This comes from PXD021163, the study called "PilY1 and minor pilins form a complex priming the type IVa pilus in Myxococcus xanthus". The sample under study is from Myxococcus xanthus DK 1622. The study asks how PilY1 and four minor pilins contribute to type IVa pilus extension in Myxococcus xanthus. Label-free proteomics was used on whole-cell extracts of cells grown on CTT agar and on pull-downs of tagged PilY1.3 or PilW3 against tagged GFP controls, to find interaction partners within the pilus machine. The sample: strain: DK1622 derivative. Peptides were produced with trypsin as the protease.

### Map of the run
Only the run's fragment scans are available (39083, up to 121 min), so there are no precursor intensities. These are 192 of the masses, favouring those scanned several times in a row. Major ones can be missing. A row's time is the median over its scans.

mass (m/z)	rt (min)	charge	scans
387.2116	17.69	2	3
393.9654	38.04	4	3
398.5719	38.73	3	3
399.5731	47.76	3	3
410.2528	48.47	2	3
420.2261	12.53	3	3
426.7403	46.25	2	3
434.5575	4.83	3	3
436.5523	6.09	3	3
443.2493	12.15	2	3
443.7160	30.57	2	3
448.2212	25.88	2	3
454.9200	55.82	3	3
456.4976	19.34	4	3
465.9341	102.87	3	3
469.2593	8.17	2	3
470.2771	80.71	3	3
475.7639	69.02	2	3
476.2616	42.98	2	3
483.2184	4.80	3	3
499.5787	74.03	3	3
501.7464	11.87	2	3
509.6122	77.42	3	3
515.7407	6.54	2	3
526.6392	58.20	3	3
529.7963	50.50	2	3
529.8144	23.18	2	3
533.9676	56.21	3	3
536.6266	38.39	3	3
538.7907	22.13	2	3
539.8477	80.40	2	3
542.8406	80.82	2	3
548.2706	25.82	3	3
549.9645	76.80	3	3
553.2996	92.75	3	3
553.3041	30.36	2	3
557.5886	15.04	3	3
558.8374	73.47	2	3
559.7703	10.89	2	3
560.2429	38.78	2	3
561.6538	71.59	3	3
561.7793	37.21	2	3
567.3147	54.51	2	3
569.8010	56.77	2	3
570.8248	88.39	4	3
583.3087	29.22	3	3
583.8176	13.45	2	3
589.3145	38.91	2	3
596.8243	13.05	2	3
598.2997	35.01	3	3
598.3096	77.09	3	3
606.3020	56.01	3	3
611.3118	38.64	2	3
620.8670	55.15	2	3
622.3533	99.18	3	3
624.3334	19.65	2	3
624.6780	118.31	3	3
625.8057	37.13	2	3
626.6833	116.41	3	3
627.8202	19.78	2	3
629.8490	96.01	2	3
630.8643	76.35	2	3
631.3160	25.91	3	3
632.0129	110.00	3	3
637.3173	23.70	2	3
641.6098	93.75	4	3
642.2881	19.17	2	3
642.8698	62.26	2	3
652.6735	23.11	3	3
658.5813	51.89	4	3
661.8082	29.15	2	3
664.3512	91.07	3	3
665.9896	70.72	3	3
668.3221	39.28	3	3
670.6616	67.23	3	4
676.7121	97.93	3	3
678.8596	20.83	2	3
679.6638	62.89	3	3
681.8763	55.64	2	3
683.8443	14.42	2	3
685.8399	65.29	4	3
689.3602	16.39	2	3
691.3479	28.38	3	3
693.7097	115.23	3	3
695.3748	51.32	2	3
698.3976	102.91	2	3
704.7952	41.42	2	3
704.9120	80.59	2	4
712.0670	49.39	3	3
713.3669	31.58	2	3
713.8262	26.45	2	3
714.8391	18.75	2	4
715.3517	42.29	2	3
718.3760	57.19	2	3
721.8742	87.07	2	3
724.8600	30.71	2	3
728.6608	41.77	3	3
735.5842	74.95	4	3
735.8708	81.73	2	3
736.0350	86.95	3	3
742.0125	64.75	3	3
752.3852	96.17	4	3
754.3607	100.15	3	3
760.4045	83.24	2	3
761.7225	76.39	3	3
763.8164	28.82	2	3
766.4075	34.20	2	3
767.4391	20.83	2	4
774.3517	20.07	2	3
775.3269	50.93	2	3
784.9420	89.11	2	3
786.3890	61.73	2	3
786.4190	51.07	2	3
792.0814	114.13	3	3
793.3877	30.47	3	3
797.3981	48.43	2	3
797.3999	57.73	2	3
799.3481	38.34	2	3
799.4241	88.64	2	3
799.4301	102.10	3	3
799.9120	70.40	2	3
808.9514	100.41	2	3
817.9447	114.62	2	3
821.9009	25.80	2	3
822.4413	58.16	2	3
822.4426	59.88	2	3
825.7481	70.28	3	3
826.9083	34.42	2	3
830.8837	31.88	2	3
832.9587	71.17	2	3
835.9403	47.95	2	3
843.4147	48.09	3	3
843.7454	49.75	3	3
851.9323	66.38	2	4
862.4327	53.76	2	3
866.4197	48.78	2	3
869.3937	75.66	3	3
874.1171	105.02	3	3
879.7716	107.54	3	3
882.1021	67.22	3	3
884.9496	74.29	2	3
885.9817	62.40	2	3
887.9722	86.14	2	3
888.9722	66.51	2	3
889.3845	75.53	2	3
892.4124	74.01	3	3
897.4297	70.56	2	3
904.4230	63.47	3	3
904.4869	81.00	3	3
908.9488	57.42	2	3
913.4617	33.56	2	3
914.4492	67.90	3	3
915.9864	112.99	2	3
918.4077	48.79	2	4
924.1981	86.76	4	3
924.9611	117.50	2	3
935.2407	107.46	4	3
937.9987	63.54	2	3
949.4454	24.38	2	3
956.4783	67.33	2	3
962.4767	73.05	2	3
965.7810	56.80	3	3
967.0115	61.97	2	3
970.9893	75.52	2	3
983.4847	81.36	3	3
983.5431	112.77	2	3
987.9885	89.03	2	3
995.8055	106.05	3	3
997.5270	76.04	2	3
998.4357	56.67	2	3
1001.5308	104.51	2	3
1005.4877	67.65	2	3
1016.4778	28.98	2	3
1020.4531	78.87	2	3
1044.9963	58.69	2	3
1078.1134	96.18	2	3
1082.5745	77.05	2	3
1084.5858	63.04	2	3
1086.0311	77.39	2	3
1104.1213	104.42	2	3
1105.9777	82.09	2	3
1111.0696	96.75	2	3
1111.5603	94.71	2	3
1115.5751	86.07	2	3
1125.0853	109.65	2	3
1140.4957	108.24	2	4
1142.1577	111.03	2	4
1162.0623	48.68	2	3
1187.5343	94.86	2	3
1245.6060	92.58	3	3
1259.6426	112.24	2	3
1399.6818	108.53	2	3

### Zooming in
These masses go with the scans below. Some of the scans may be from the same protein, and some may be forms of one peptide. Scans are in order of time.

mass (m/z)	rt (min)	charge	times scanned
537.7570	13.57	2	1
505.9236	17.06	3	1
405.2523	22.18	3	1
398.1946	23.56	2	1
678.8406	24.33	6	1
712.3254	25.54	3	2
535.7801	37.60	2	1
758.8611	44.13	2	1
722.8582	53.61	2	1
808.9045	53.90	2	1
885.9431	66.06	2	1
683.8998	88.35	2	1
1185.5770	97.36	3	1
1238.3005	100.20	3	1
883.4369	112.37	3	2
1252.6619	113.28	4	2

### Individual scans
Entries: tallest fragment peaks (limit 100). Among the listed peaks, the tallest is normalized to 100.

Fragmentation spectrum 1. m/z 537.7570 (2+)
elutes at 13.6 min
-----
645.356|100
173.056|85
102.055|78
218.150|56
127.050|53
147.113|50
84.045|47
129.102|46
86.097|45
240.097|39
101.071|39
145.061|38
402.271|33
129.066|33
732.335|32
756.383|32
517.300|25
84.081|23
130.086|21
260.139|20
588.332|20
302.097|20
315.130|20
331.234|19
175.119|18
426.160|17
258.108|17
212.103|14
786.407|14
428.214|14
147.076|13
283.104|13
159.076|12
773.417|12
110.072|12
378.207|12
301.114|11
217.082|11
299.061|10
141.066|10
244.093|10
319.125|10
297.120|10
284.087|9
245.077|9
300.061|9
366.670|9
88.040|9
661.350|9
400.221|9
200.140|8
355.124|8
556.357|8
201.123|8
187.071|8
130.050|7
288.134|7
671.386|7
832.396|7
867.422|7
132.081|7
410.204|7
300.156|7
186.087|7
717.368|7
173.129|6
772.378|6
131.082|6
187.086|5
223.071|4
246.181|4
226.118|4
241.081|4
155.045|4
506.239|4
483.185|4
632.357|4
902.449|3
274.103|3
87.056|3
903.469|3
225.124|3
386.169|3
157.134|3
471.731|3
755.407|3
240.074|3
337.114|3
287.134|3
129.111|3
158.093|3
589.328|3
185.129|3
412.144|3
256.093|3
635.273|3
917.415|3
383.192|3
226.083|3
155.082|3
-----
Top candidate: GDEQGADALAK
Certainty: confident
Source protein: Uncharacterized protein (MXAN_3132, Q1D7N8)
Fragment assignments: 147.113 (y1) | 218.150 (y2) | 331.234 (y3) | 402.271 (y4) | 517.300 (y5) | 588.332 (y6) | 645.356 (y7) | 773.417 (y8) | 173.056 (b2) | 302.097 (b3) | 129.102 (y1-H2O) | 130.086 (y1-NH3) | 200.140 (y2-H2O) | 201.123 (y2-NH3) | 755.407 (y8-H2O) | 756.383 (y8-NH3) | 378.207 (y8-H2O^2+) | 155.045 (b2-H2O) | 284.087 (b3-H2O) | 412.144 (b4-H2O) | 145.061 (a2) | 274.103 (a3) | 244.093 (internal GAD) | 258.108 (internal ADA) | 297.120 (internal EQG-H2O) | 300.156 (internal DAL) | 315.130 (internal EQG) | 386.169 (internal EQGA) | 84.045 (immonium E-H2O) | 84.081 (immonium K-NH3) | 86.097 (immonium L/I) | 88.040 (immonium D) | 101.071 (immonium Q) | 102.055 (immonium E)

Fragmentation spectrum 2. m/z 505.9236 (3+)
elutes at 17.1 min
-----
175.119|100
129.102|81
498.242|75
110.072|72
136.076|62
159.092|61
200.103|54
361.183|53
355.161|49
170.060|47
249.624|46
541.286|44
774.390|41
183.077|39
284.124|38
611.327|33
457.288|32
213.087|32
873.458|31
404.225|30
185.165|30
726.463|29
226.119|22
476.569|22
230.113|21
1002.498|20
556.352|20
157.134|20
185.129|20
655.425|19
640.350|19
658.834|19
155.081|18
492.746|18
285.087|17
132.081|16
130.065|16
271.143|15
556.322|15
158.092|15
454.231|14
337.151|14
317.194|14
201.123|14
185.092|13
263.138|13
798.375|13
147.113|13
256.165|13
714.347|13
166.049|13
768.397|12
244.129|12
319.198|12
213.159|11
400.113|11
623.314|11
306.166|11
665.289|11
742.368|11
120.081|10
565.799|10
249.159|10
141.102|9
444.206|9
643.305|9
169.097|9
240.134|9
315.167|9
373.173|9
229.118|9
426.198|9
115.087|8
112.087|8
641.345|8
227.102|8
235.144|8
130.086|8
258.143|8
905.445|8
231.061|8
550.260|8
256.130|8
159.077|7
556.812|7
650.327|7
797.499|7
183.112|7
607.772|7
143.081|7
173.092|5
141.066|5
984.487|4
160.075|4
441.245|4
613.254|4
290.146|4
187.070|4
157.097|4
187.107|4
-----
Top candidate: AQADKEVYLHADR
Certainty: confident
Source protein: Transport energizing protein TolR (tolR, Q1D0D2)
Fragment assignments: 175.119 (y1) | 290.146 (y2) | 361.183 (y3) | 498.242 (y4) | 249.624 (y4^2+) | 611.327 (y5) | 306.166 (y5^2+) | 774.390 (y6) | 873.458 (y7) | 1002.498 (y8) | 565.799 (y9^2+) | 623.314 (y10^2+) | 658.834 (y11^2+) | 200.103 (b2) | 271.143 (b3) | 643.305 (b6) | 742.368 (b7) | 158.092 (y1-NH3) | 984.487 (y8-H2O) | 492.746 (y8-H2O^2+) | 714.347 (y12-NH3^2+) | 183.077 (b2-NH3) | 159.077 (internal AD-CO) | 187.070 (internal AD) | 201.123 (internal EV-CO) | 229.118 (internal EV) | 235.144 (internal VY-CO) | 240.134 (internal KE-H2O) | 244.129 (internal DK) | 258.143 (internal KE) | 263.138 (internal VY) | 315.167 (internal ADK) | 355.161 (internal DKE-H2O) | 373.173 (internal DKE) | 444.206 (internal ADKE) | 110.072 (immonium H) | 112.087 (immonium R-NH3) | 136.076 (immonium Y)
Likely co-fragmented peptide: WDDDSEQVHSAAR (3+, m/z 505.89): 317.194 (y3) | 404.225 (y4) | 541.286 (y5) | 640.350 (y6)

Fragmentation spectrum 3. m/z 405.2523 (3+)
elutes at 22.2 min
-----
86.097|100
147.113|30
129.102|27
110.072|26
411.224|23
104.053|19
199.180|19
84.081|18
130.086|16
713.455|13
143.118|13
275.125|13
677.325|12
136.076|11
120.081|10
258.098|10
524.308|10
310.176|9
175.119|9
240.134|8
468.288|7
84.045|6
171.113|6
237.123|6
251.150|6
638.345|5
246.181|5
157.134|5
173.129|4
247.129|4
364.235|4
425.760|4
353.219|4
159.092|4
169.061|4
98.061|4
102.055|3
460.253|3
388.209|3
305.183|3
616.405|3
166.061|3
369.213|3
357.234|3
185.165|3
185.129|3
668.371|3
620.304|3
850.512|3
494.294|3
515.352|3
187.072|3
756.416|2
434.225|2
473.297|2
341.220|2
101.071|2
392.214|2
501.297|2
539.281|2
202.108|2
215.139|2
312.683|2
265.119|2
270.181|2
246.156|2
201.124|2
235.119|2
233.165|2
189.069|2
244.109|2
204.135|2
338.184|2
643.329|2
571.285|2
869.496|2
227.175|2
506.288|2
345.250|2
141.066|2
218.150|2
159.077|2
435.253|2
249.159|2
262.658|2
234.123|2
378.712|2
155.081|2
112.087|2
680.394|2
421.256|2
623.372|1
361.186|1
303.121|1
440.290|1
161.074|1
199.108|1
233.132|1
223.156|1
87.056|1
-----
Top candidate: LIHHPTGIVVK
Certainty: confident
Source protein: Peptide chain release factor 1 (prfA, Q1D2Q9)
Fragment assignments: 147.113 (y1) | 246.181 (y2) | 345.250 (y3) | 173.129 (y3^2+) | 515.352 (y5) | 616.405 (y6) | 713.455 (y7) | 357.234 (y7^2+) | 850.512 (y8) | 425.760 (y8^2+) | 494.294 (y9^2+) | 227.175 (b2) | 364.235 (b3) | 501.297 (b4) | 251.150 (b4^2+) | 756.416 (b7) | 378.712 (b7^2+) | 869.496 (b8) | 435.253 (b8^2+) | 129.102 (y1-H2O) | 130.086 (y1-NH3) | 199.180 (a2) | 473.297 (a4) | 141.066 (internal TG-H2O) | 143.118 (internal GI-CO) | 159.077 (internal TG) | 171.113 (internal GI) | 199.108 (internal PT) | 235.119 (internal HP) | 247.129 (internal HH-CO) | 270.181 (internal GIV) | 275.125 (internal HH) | 369.213 (internal PTGI) | 388.209 (internal IHH) | 84.081 (immonium K-NH3) | 86.097 (immonium L/I) | 110.072 (immonium H)
Likely co-fragmented peptide: MGWESAK (2+, m/z 404.69): 189.069 (b2) | 218.150 (y2) | 305.183 (y3) | 434.225 (y4) | 620.304 (y5) | 677.325 (y6)

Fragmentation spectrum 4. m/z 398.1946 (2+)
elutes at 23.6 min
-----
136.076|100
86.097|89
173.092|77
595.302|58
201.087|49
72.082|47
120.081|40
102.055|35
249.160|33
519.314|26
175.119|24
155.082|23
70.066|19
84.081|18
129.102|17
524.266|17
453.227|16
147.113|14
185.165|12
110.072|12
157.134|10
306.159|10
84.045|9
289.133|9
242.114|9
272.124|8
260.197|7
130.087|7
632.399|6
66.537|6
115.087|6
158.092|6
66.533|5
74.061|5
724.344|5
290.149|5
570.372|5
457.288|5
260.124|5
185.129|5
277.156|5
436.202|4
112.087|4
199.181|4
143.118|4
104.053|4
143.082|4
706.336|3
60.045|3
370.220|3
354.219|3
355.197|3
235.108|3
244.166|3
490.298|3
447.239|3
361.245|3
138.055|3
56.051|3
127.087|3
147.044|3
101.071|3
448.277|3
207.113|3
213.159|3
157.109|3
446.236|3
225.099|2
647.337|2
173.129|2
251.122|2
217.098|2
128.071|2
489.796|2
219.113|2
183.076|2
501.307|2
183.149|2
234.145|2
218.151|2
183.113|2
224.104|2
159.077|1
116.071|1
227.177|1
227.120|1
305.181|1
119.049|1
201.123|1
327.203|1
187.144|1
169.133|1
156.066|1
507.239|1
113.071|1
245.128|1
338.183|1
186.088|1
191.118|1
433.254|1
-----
Top candidate: AEAAFMR
Certainty: confident
Source protein: Uncharacterized protein (MXAN_3132, Q1D7N8)
Fragment assignments: 175.119 (y1) | 306.159 (y2) | 453.227 (y3) | 524.266 (y4) | 595.302 (y5) | 724.344 (y6) | 201.087 (b2) | 272.124 (b3) | 157.109 (y1-H2O) | 158.092 (y1-NH3) | 289.133 (y2-NH3) | 436.202 (y3-NH3) | 507.239 (y4-NH3) | 706.336 (y6-H2O) | 183.076 (b2-H2O) | 173.092 (a2) | 290.149 (internal AAF) | 84.045 (immonium E-H2O) | 102.055 (immonium E) | 104.053 (immonium M) | 112.087 (immonium R-NH3) | 120.081 (immonium F)

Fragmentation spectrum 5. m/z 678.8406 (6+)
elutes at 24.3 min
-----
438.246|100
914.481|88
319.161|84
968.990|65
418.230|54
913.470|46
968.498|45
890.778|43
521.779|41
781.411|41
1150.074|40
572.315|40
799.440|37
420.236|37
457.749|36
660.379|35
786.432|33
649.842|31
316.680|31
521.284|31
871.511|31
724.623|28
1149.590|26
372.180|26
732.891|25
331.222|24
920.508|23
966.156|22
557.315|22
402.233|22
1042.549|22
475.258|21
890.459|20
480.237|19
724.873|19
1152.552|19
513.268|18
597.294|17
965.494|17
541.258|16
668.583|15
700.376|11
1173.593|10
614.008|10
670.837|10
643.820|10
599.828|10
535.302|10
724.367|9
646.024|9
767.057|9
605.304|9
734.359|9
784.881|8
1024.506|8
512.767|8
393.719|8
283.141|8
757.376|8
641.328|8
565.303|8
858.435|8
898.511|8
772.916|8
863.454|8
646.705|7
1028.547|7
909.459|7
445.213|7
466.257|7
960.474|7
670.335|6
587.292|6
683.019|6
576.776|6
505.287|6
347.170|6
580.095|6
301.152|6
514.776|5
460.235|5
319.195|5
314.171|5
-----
Top candidate: unassigned

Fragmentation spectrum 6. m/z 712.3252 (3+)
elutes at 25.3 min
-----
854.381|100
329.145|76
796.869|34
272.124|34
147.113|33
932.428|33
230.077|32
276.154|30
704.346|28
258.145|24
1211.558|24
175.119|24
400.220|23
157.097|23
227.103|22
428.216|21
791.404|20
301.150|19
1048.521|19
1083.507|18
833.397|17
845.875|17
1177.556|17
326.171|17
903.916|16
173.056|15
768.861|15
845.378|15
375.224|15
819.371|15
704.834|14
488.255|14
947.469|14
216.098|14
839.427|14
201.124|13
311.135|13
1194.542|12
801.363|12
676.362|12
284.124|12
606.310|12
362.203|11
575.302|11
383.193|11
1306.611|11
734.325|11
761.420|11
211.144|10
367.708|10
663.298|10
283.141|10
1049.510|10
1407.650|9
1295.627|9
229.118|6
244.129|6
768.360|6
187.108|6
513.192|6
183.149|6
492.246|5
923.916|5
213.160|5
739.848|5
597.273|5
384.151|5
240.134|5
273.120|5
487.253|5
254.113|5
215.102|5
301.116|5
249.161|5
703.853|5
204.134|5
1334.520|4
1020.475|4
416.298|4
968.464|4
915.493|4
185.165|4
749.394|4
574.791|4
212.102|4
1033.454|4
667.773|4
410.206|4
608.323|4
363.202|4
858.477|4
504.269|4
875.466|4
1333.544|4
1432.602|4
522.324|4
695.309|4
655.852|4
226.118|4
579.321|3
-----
Top candidate: GDVGVDGGATEETKDEAEVEK
Certainty: confident
Source protein: Uncharacterized protein (MXAN_3132, Q1D7N8)
Fragment assignments: 147.113 (y1) | 276.154 (y2) | 375.224 (y3) | 504.269 (y4) | 575.302 (y5) | 704.346 (y6) | 819.371 (y7) | 947.469 (y8) | 1048.521 (y9) | 1177.556 (y10) | 1306.611 (y11) | 1407.650 (y12) | 739.848 (y13^2+) | 768.360 (y14^2+) | 796.869 (y15^2+) | 854.381 (y16^2+) | 903.916 (y17^2+) | 932.428 (y18^2+) | 173.056 (b2) | 272.124 (b3) | 329.145 (b4) | 428.216 (b5) | 258.145 (y2-H2O) | 801.363 (y7-H2O) | 845.378 (y16-H2O^2+) | 845.875 (y16-NH3^2+) | 923.916 (y18-NH3^2+) | 254.113 (b3-H2O) | 311.135 (b4-H2O) | 410.206 (b5-H2O) | 244.129 (a3) | 301.150 (a4) | 400.220 (a5) | 157.097 (internal VG) | 187.108 (internal DV-CO) | 201.124 (internal EV-CO) | 215.102 (internal DV) | 229.118 (internal EV) | 230.077 (internal DGG) | 301.116 (internal DGGA)

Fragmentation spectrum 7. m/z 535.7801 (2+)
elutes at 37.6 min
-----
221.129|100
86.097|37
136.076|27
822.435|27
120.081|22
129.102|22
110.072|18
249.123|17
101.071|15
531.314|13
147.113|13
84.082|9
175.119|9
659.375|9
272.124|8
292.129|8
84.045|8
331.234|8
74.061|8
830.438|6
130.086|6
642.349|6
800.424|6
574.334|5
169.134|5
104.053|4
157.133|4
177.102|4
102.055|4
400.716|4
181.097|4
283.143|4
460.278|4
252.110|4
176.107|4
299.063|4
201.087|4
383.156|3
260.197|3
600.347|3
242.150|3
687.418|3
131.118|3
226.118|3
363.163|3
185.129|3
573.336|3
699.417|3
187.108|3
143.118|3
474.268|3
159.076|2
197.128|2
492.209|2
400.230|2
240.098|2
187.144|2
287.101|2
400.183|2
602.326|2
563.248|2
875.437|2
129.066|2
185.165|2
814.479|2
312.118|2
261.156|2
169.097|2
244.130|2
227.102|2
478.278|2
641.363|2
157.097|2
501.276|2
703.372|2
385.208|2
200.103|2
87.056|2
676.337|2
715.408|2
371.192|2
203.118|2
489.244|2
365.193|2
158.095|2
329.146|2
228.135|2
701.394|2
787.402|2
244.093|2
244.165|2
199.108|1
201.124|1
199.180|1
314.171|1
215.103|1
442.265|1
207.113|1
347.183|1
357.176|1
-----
Top candidate: TFYQAEALK
Certainty: confident
Source protein: Peptide chain release factor 1 (prfA, Q1D2Q9)
Fragment assignments: 147.113 (y1) | 260.197 (y2) | 331.234 (y3) | 460.278 (y4) | 531.314 (y5) | 659.375 (y6) | 822.435 (y7) | 249.123 (b2) | 129.102 (y1-H2O) | 130.086 (y1-NH3) | 442.265 (y4-H2O) | 641.363 (y6-H2O) | 642.349 (y6-NH3) | 74.061 (a1) | 221.129 (a2) | 157.133 (internal AL-CO) | 185.129 (internal AL) | 200.103 (internal QA) | 201.087 (internal AE) | 272.124 (internal AEA) | 292.129 (internal YQ) | 314.171 (internal EAL) | 329.146 (internal QAE) | 385.208 (internal AEAL) | 400.183 (internal QAEA) | 492.209 (internal YQAE) | 84.045 (immonium E-H2O) | 84.082 (immonium K-NH3) | 86.097 (immonium L/I) | 101.071 (immonium Q) | 102.055 (immonium E) | 120.081 (immonium F) | 136.076 (immonium Y)

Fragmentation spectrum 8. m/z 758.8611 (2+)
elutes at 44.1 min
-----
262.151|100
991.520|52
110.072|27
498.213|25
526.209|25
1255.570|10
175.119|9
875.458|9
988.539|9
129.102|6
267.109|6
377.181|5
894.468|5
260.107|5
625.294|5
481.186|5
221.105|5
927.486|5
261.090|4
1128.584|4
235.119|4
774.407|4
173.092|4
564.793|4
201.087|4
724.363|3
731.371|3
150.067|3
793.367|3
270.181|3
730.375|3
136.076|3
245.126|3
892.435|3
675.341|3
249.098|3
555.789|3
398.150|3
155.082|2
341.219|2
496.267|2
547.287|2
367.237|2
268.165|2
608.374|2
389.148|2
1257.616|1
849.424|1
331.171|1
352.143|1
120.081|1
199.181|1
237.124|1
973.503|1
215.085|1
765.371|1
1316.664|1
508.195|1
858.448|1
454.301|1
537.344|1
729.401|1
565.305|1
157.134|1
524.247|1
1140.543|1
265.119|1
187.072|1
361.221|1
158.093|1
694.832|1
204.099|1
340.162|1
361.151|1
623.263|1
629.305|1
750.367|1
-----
Top candidate: no peptide assigned

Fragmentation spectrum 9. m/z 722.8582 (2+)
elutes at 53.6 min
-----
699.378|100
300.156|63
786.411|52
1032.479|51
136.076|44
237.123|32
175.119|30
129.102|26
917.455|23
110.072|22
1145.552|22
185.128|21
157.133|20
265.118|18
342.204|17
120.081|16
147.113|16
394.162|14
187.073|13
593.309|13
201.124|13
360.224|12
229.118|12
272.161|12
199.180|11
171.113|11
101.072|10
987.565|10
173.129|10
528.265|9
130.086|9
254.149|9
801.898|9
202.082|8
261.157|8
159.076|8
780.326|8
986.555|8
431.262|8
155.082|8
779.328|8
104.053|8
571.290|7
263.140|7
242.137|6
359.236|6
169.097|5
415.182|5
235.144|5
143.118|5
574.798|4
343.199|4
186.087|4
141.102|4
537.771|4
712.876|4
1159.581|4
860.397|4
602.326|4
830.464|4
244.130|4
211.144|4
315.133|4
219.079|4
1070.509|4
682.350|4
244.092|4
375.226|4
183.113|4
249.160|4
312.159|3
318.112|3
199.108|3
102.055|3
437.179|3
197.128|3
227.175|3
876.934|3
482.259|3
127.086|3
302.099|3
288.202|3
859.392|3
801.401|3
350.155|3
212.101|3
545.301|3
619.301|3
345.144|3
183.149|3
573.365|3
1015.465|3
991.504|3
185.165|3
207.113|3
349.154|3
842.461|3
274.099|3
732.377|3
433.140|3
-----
Top candidate: ADILDMSPGNAGGVK
Certainty: confident
Source protein: Peptide chain release factor 1 (prfA, Q1D2Q9)
Fragment assignments: 147.113 (y1) | 360.224 (y4) | 431.262 (y5) | 545.301 (y6) | 602.326 (y7) | 699.378 (y8) | 786.411 (y9) | 917.455 (y10) | 1032.479 (y11) | 1145.552 (y12) | 187.073 (b2) | 300.156 (b3) | 528.265 (b5) | 129.102 (y1-H2O) | 130.086 (y1-NH3) | 343.199 (y4-NH3) | 682.350 (y8-NH3) | 159.076 (a2) | 272.161 (a3) | 127.086 (internal PG-CO) | 155.082 (internal PG) | 186.087 (internal NA) | 199.180 (internal IL-CO) | 201.124 (internal DI-CO) | 219.079 (internal MS) | 227.175 (internal IL) | 229.118 (internal DI) | 342.204 (internal DIL) | 104.053 (immonium M)

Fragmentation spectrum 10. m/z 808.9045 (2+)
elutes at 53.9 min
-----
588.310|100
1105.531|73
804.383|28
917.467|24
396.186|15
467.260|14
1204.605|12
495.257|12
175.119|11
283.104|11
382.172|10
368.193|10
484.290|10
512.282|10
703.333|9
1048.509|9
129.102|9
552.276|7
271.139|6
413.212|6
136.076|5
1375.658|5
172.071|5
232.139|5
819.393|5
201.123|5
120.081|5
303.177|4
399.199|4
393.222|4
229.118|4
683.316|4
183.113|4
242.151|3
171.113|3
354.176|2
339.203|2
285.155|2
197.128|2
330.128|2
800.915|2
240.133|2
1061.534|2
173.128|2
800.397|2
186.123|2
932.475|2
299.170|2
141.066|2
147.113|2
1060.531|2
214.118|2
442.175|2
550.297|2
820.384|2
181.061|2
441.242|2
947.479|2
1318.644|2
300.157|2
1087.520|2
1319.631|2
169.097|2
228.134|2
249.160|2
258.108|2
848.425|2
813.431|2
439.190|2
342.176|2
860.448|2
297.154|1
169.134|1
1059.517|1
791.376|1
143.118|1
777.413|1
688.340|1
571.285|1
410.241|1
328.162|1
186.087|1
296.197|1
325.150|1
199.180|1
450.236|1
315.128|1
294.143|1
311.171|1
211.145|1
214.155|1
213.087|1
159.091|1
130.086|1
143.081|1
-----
Top candidate: AGIGNVGMITDPSTAGR
Certainty: confident
Source protein: Transport energizing protein TolR (tolR, Q1D0D2)
Fragment assignments: 175.119 (y1) | 232.139 (y2) | 303.177 (y3) | 588.310 (y6) | 703.333 (y7) | 804.383 (y8) | 917.467 (y9) | 1048.509 (y10) | 1105.531 (y11) | 1204.605 (y12) | 1318.644 (y13) | 1375.658 (y14) | 688.340 (y14^2+) | 242.151 (b3) | 299.170 (b4) | 413.212 (b5) | 512.282 (b6) | 813.431 (b9) | 571.285 (y6-NH3) | 450.236 (y9-H2O^2+) | 1087.520 (y11-H2O) | 396.186 (b5-NH3) | 495.257 (b6-NH3) | 552.276 (b7-NH3) | 683.316 (b8-NH3) | 214.155 (a3) | 484.290 (a6) | 800.397 (precursor-NH3^2+) | 143.118 (internal GI-CO) | 171.113 (internal GI) | 172.071 (internal GN) | 186.123 (internal NV-CO) | 213.087 (internal DP) | 214.118 (internal NV) | 228.134 (internal GIG) | 271.139 (internal GNV) | 285.155 (internal IGN) | 328.162 (internal GNVG) | 342.176 (internal GIGN)

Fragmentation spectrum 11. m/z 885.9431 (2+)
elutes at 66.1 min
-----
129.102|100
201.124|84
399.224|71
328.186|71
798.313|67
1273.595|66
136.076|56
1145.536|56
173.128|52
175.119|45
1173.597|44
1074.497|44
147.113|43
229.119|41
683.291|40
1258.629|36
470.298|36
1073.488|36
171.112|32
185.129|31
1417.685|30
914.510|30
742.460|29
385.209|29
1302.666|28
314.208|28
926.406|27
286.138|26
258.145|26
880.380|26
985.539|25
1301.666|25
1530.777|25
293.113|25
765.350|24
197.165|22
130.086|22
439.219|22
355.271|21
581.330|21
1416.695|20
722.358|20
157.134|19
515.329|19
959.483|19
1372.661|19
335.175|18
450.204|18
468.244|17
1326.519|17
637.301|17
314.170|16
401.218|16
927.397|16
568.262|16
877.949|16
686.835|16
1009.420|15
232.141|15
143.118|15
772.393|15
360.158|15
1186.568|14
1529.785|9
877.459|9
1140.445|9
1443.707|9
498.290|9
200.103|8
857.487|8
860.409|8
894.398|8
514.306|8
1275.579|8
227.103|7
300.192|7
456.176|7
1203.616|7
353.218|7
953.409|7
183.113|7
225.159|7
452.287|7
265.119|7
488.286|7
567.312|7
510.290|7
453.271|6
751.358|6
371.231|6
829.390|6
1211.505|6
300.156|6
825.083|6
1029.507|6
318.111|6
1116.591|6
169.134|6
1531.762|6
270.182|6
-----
Top candidate: ALEAQLADVNEELAER
Certainty: probable
Source protein: Uncharacterized protein (MXAN_1893, Q1DB35)
Fragment assignments: 175.119 (y1) | 488.286 (y4) | 860.409 (y7) | 959.483 (y8) | 1074.497 (y9) | 1145.536 (y10) | 1258.629 (y11) | 185.129 (b2) | 314.170 (b3) | 385.209 (b4) | 157.134 (a2)
Likely co-fragmented peptide: KLLDQGMAGDNIGALVR (2+, m/z 885.98): 355.271 (b3) | 470.298 (b4) | 515.329 (y5) | 742.460 (y7) | 857.487 (y8) | 914.510 (y9) | 985.539 (y10) | 1029.507 (b10) | 1116.591 (y11) | 1301.666 (y13) | 1416.695 (y14) | 1529.785 (y15)

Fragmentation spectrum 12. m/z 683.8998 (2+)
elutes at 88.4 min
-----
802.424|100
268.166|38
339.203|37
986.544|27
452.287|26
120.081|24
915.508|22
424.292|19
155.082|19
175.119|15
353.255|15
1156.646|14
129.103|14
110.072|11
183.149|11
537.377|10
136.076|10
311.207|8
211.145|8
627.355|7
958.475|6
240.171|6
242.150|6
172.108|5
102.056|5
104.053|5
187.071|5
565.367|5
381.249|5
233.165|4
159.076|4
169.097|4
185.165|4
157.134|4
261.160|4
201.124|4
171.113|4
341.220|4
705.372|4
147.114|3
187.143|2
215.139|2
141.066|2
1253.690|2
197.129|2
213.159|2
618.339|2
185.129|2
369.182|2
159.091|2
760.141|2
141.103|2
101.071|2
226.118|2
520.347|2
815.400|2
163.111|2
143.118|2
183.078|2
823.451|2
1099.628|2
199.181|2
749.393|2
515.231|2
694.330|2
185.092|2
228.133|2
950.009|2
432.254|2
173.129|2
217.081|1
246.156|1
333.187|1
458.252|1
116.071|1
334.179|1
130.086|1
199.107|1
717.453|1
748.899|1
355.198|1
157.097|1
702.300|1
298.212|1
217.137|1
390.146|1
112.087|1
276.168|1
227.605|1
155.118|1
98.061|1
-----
Top candidate: LPGLALPSGLC(+57.02)IR
Certainty: confident
Source protein: Acetyltransferase, GNAT family (MXAN_1237, Q1DCX7)
Fragment assignments: 175.119 (y1) | 618.339 (y5) | 705.372 (y6) | 802.424 (y7) | 915.508 (y8) | 458.252 (y8^2+) | 986.544 (y9) | 1099.628 (y10) | 1156.646 (y11) | 1253.690 (y12) | 627.355 (y12^2+) | 211.145 (b2) | 268.166 (b3) | 381.249 (b4) | 452.287 (b5) | 565.367 (b6) | 183.149 (a2) | 240.171 (a3) | 353.255 (a4) | 424.292 (a5) | 537.377 (a6) | 143.118 (internal GL-CO) | 155.082 (internal PG) | 157.097 (internal PS-CO) | 157.134 (internal LA-CO) | 171.113 (internal GL) | 185.092 (internal PS) | 185.129 (internal LA) | 242.150 (internal GLA) | 298.212 (internal LAL) | 339.203 (internal PGLA) | 355.198 (internal LPSG) | 515.231 (internal PSGLC(+57.02)) | 112.087 (immonium R-NH3)

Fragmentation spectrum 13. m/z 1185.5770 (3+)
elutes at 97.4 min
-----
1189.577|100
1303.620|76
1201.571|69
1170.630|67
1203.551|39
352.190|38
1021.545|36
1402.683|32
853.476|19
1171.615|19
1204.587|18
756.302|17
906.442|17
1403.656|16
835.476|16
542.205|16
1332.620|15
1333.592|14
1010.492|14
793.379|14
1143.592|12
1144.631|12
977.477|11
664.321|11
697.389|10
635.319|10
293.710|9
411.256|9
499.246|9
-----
Top candidate: IHTSTITVSVMPEAEDVDVQVNPADIEMQVMR
Certainty: probable
Source protein: Peptide chain release factor 1 (prfA, Q1D2Q9)
Fragment assignments: 664.321 (y5) | 793.379 (y6) | 906.442 (y7) | 1189.577 (y10) | 1303.620 (y11) | 1402.683 (y12) | 853.476 (b8) | 1170.630 (b11) | 835.476 (b8-H2O)

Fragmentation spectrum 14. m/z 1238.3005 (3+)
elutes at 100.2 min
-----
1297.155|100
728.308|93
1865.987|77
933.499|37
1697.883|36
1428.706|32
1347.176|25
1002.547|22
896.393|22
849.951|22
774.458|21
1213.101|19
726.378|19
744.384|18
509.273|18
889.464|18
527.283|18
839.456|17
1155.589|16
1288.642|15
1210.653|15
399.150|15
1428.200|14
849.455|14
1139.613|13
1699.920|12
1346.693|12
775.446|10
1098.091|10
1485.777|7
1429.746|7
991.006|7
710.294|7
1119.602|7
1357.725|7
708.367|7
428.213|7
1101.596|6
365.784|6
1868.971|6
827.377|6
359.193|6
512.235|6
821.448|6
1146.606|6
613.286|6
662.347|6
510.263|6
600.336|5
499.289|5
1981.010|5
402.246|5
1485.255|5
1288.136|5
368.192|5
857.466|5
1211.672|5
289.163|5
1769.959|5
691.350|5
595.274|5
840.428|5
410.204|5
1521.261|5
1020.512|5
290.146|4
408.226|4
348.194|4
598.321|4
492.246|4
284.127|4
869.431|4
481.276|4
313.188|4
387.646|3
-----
Top candidate: unknown
Seems to contain ions of: GSITSVQAIYVPADDLTDPAPATAFAHLDATTVLNR (3+, m/z 1237.97): 289.163 (y2) | 359.193 (b4) | 402.246 (y3) | 744.384 (b8) | 1119.602 (b11) | 1139.613 (y10) | 1210.653 (y11) | 1357.725 (y12) | 1865.987 (y18) | 1981.010 (y19)

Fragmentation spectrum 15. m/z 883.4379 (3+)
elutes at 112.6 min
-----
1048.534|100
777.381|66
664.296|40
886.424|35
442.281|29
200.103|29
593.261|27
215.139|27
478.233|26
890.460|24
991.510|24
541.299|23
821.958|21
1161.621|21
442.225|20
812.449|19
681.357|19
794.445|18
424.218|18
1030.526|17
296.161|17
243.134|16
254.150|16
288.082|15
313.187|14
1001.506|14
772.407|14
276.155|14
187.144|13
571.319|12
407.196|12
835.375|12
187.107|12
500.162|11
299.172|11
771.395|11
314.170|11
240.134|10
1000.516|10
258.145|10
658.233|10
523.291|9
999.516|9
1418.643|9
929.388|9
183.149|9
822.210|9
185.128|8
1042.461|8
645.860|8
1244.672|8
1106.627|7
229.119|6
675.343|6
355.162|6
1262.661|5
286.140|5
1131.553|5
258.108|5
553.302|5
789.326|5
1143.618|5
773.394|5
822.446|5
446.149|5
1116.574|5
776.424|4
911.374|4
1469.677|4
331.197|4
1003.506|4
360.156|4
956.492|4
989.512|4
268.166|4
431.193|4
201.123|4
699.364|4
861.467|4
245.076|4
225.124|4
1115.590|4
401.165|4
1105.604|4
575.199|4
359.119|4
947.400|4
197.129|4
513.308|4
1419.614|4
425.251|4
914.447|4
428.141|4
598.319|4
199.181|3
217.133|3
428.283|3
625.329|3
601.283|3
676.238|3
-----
Top candidate: unassigned

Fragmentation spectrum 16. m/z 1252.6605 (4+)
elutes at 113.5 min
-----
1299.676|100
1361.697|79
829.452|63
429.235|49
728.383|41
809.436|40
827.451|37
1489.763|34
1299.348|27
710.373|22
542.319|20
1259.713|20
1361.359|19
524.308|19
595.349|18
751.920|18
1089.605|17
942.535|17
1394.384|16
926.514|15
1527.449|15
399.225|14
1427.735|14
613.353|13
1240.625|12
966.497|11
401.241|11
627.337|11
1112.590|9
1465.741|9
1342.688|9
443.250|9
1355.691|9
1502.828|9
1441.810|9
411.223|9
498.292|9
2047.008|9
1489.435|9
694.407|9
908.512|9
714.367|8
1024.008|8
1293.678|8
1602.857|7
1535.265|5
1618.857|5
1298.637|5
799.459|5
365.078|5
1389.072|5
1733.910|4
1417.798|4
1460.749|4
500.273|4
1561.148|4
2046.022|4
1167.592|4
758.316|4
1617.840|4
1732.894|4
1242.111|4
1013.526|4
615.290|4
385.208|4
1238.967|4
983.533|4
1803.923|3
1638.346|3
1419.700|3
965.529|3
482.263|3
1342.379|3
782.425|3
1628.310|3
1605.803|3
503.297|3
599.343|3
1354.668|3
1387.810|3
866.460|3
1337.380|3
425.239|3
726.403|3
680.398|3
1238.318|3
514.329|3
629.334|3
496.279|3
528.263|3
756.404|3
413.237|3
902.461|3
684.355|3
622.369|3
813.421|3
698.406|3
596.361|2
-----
Top candidate: no confident match

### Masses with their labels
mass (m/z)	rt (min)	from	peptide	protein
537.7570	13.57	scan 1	GDEQGADALAK	Uncharacterized protein (Q1D7N8)
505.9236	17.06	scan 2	AQADKEVYLHADR	tolR
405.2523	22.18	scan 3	LIHHPTGIVVK	prfA
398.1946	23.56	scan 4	AEAAFMR	Uncharacterized protein (Q1D7N8)
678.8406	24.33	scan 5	no label	-
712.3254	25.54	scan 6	GDVGVDGGATEETKDEAEVEK	Uncharacterized protein (Q1D7N8)
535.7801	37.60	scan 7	TFYQAEALK	prfA
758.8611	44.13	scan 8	no label	-
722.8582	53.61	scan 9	ADILDMSPGNAGGVK	prfA
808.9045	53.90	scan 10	AGIGNVGMITDPSTAGR	tolR
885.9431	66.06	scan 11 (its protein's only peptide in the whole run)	ALEAQLADVNEELAER	Uncharacterized protein (Q1DB35) (rests on one peptide)
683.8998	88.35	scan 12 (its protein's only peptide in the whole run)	LPGLALPSGLC(+57.02)IR	Acetyltransferase, GNAT family (Q1DCX7) (rests on one peptide)
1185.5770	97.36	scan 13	IHTSTITVSVMPEAEDVDVQVNPADIEMQVMR	prfA
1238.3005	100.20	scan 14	no label	-
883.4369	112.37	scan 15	no label	-
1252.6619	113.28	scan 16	no label	-

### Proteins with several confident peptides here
- Scans 1, 4 and 6: 3 peptides of Uncharacterized protein (MXAN_3132, Q1D7N8). These scans cover residues 9-36 and 205-215 of its 229 residues.
- Scans 2 and 10: 2 peptides of Transport energizing protein TolR (tolR, Q1D0D2). These scans cover residues 94-106 and 123-139 of its 153 residues.
- Scans 3, 7, 9 and 13: 4 peptides of Peptide chain release factor 1 (prfA, Q1D2Q9). These scans cover residues 144-158, 194-225, 243-253 and 343-351 of its 362 residues.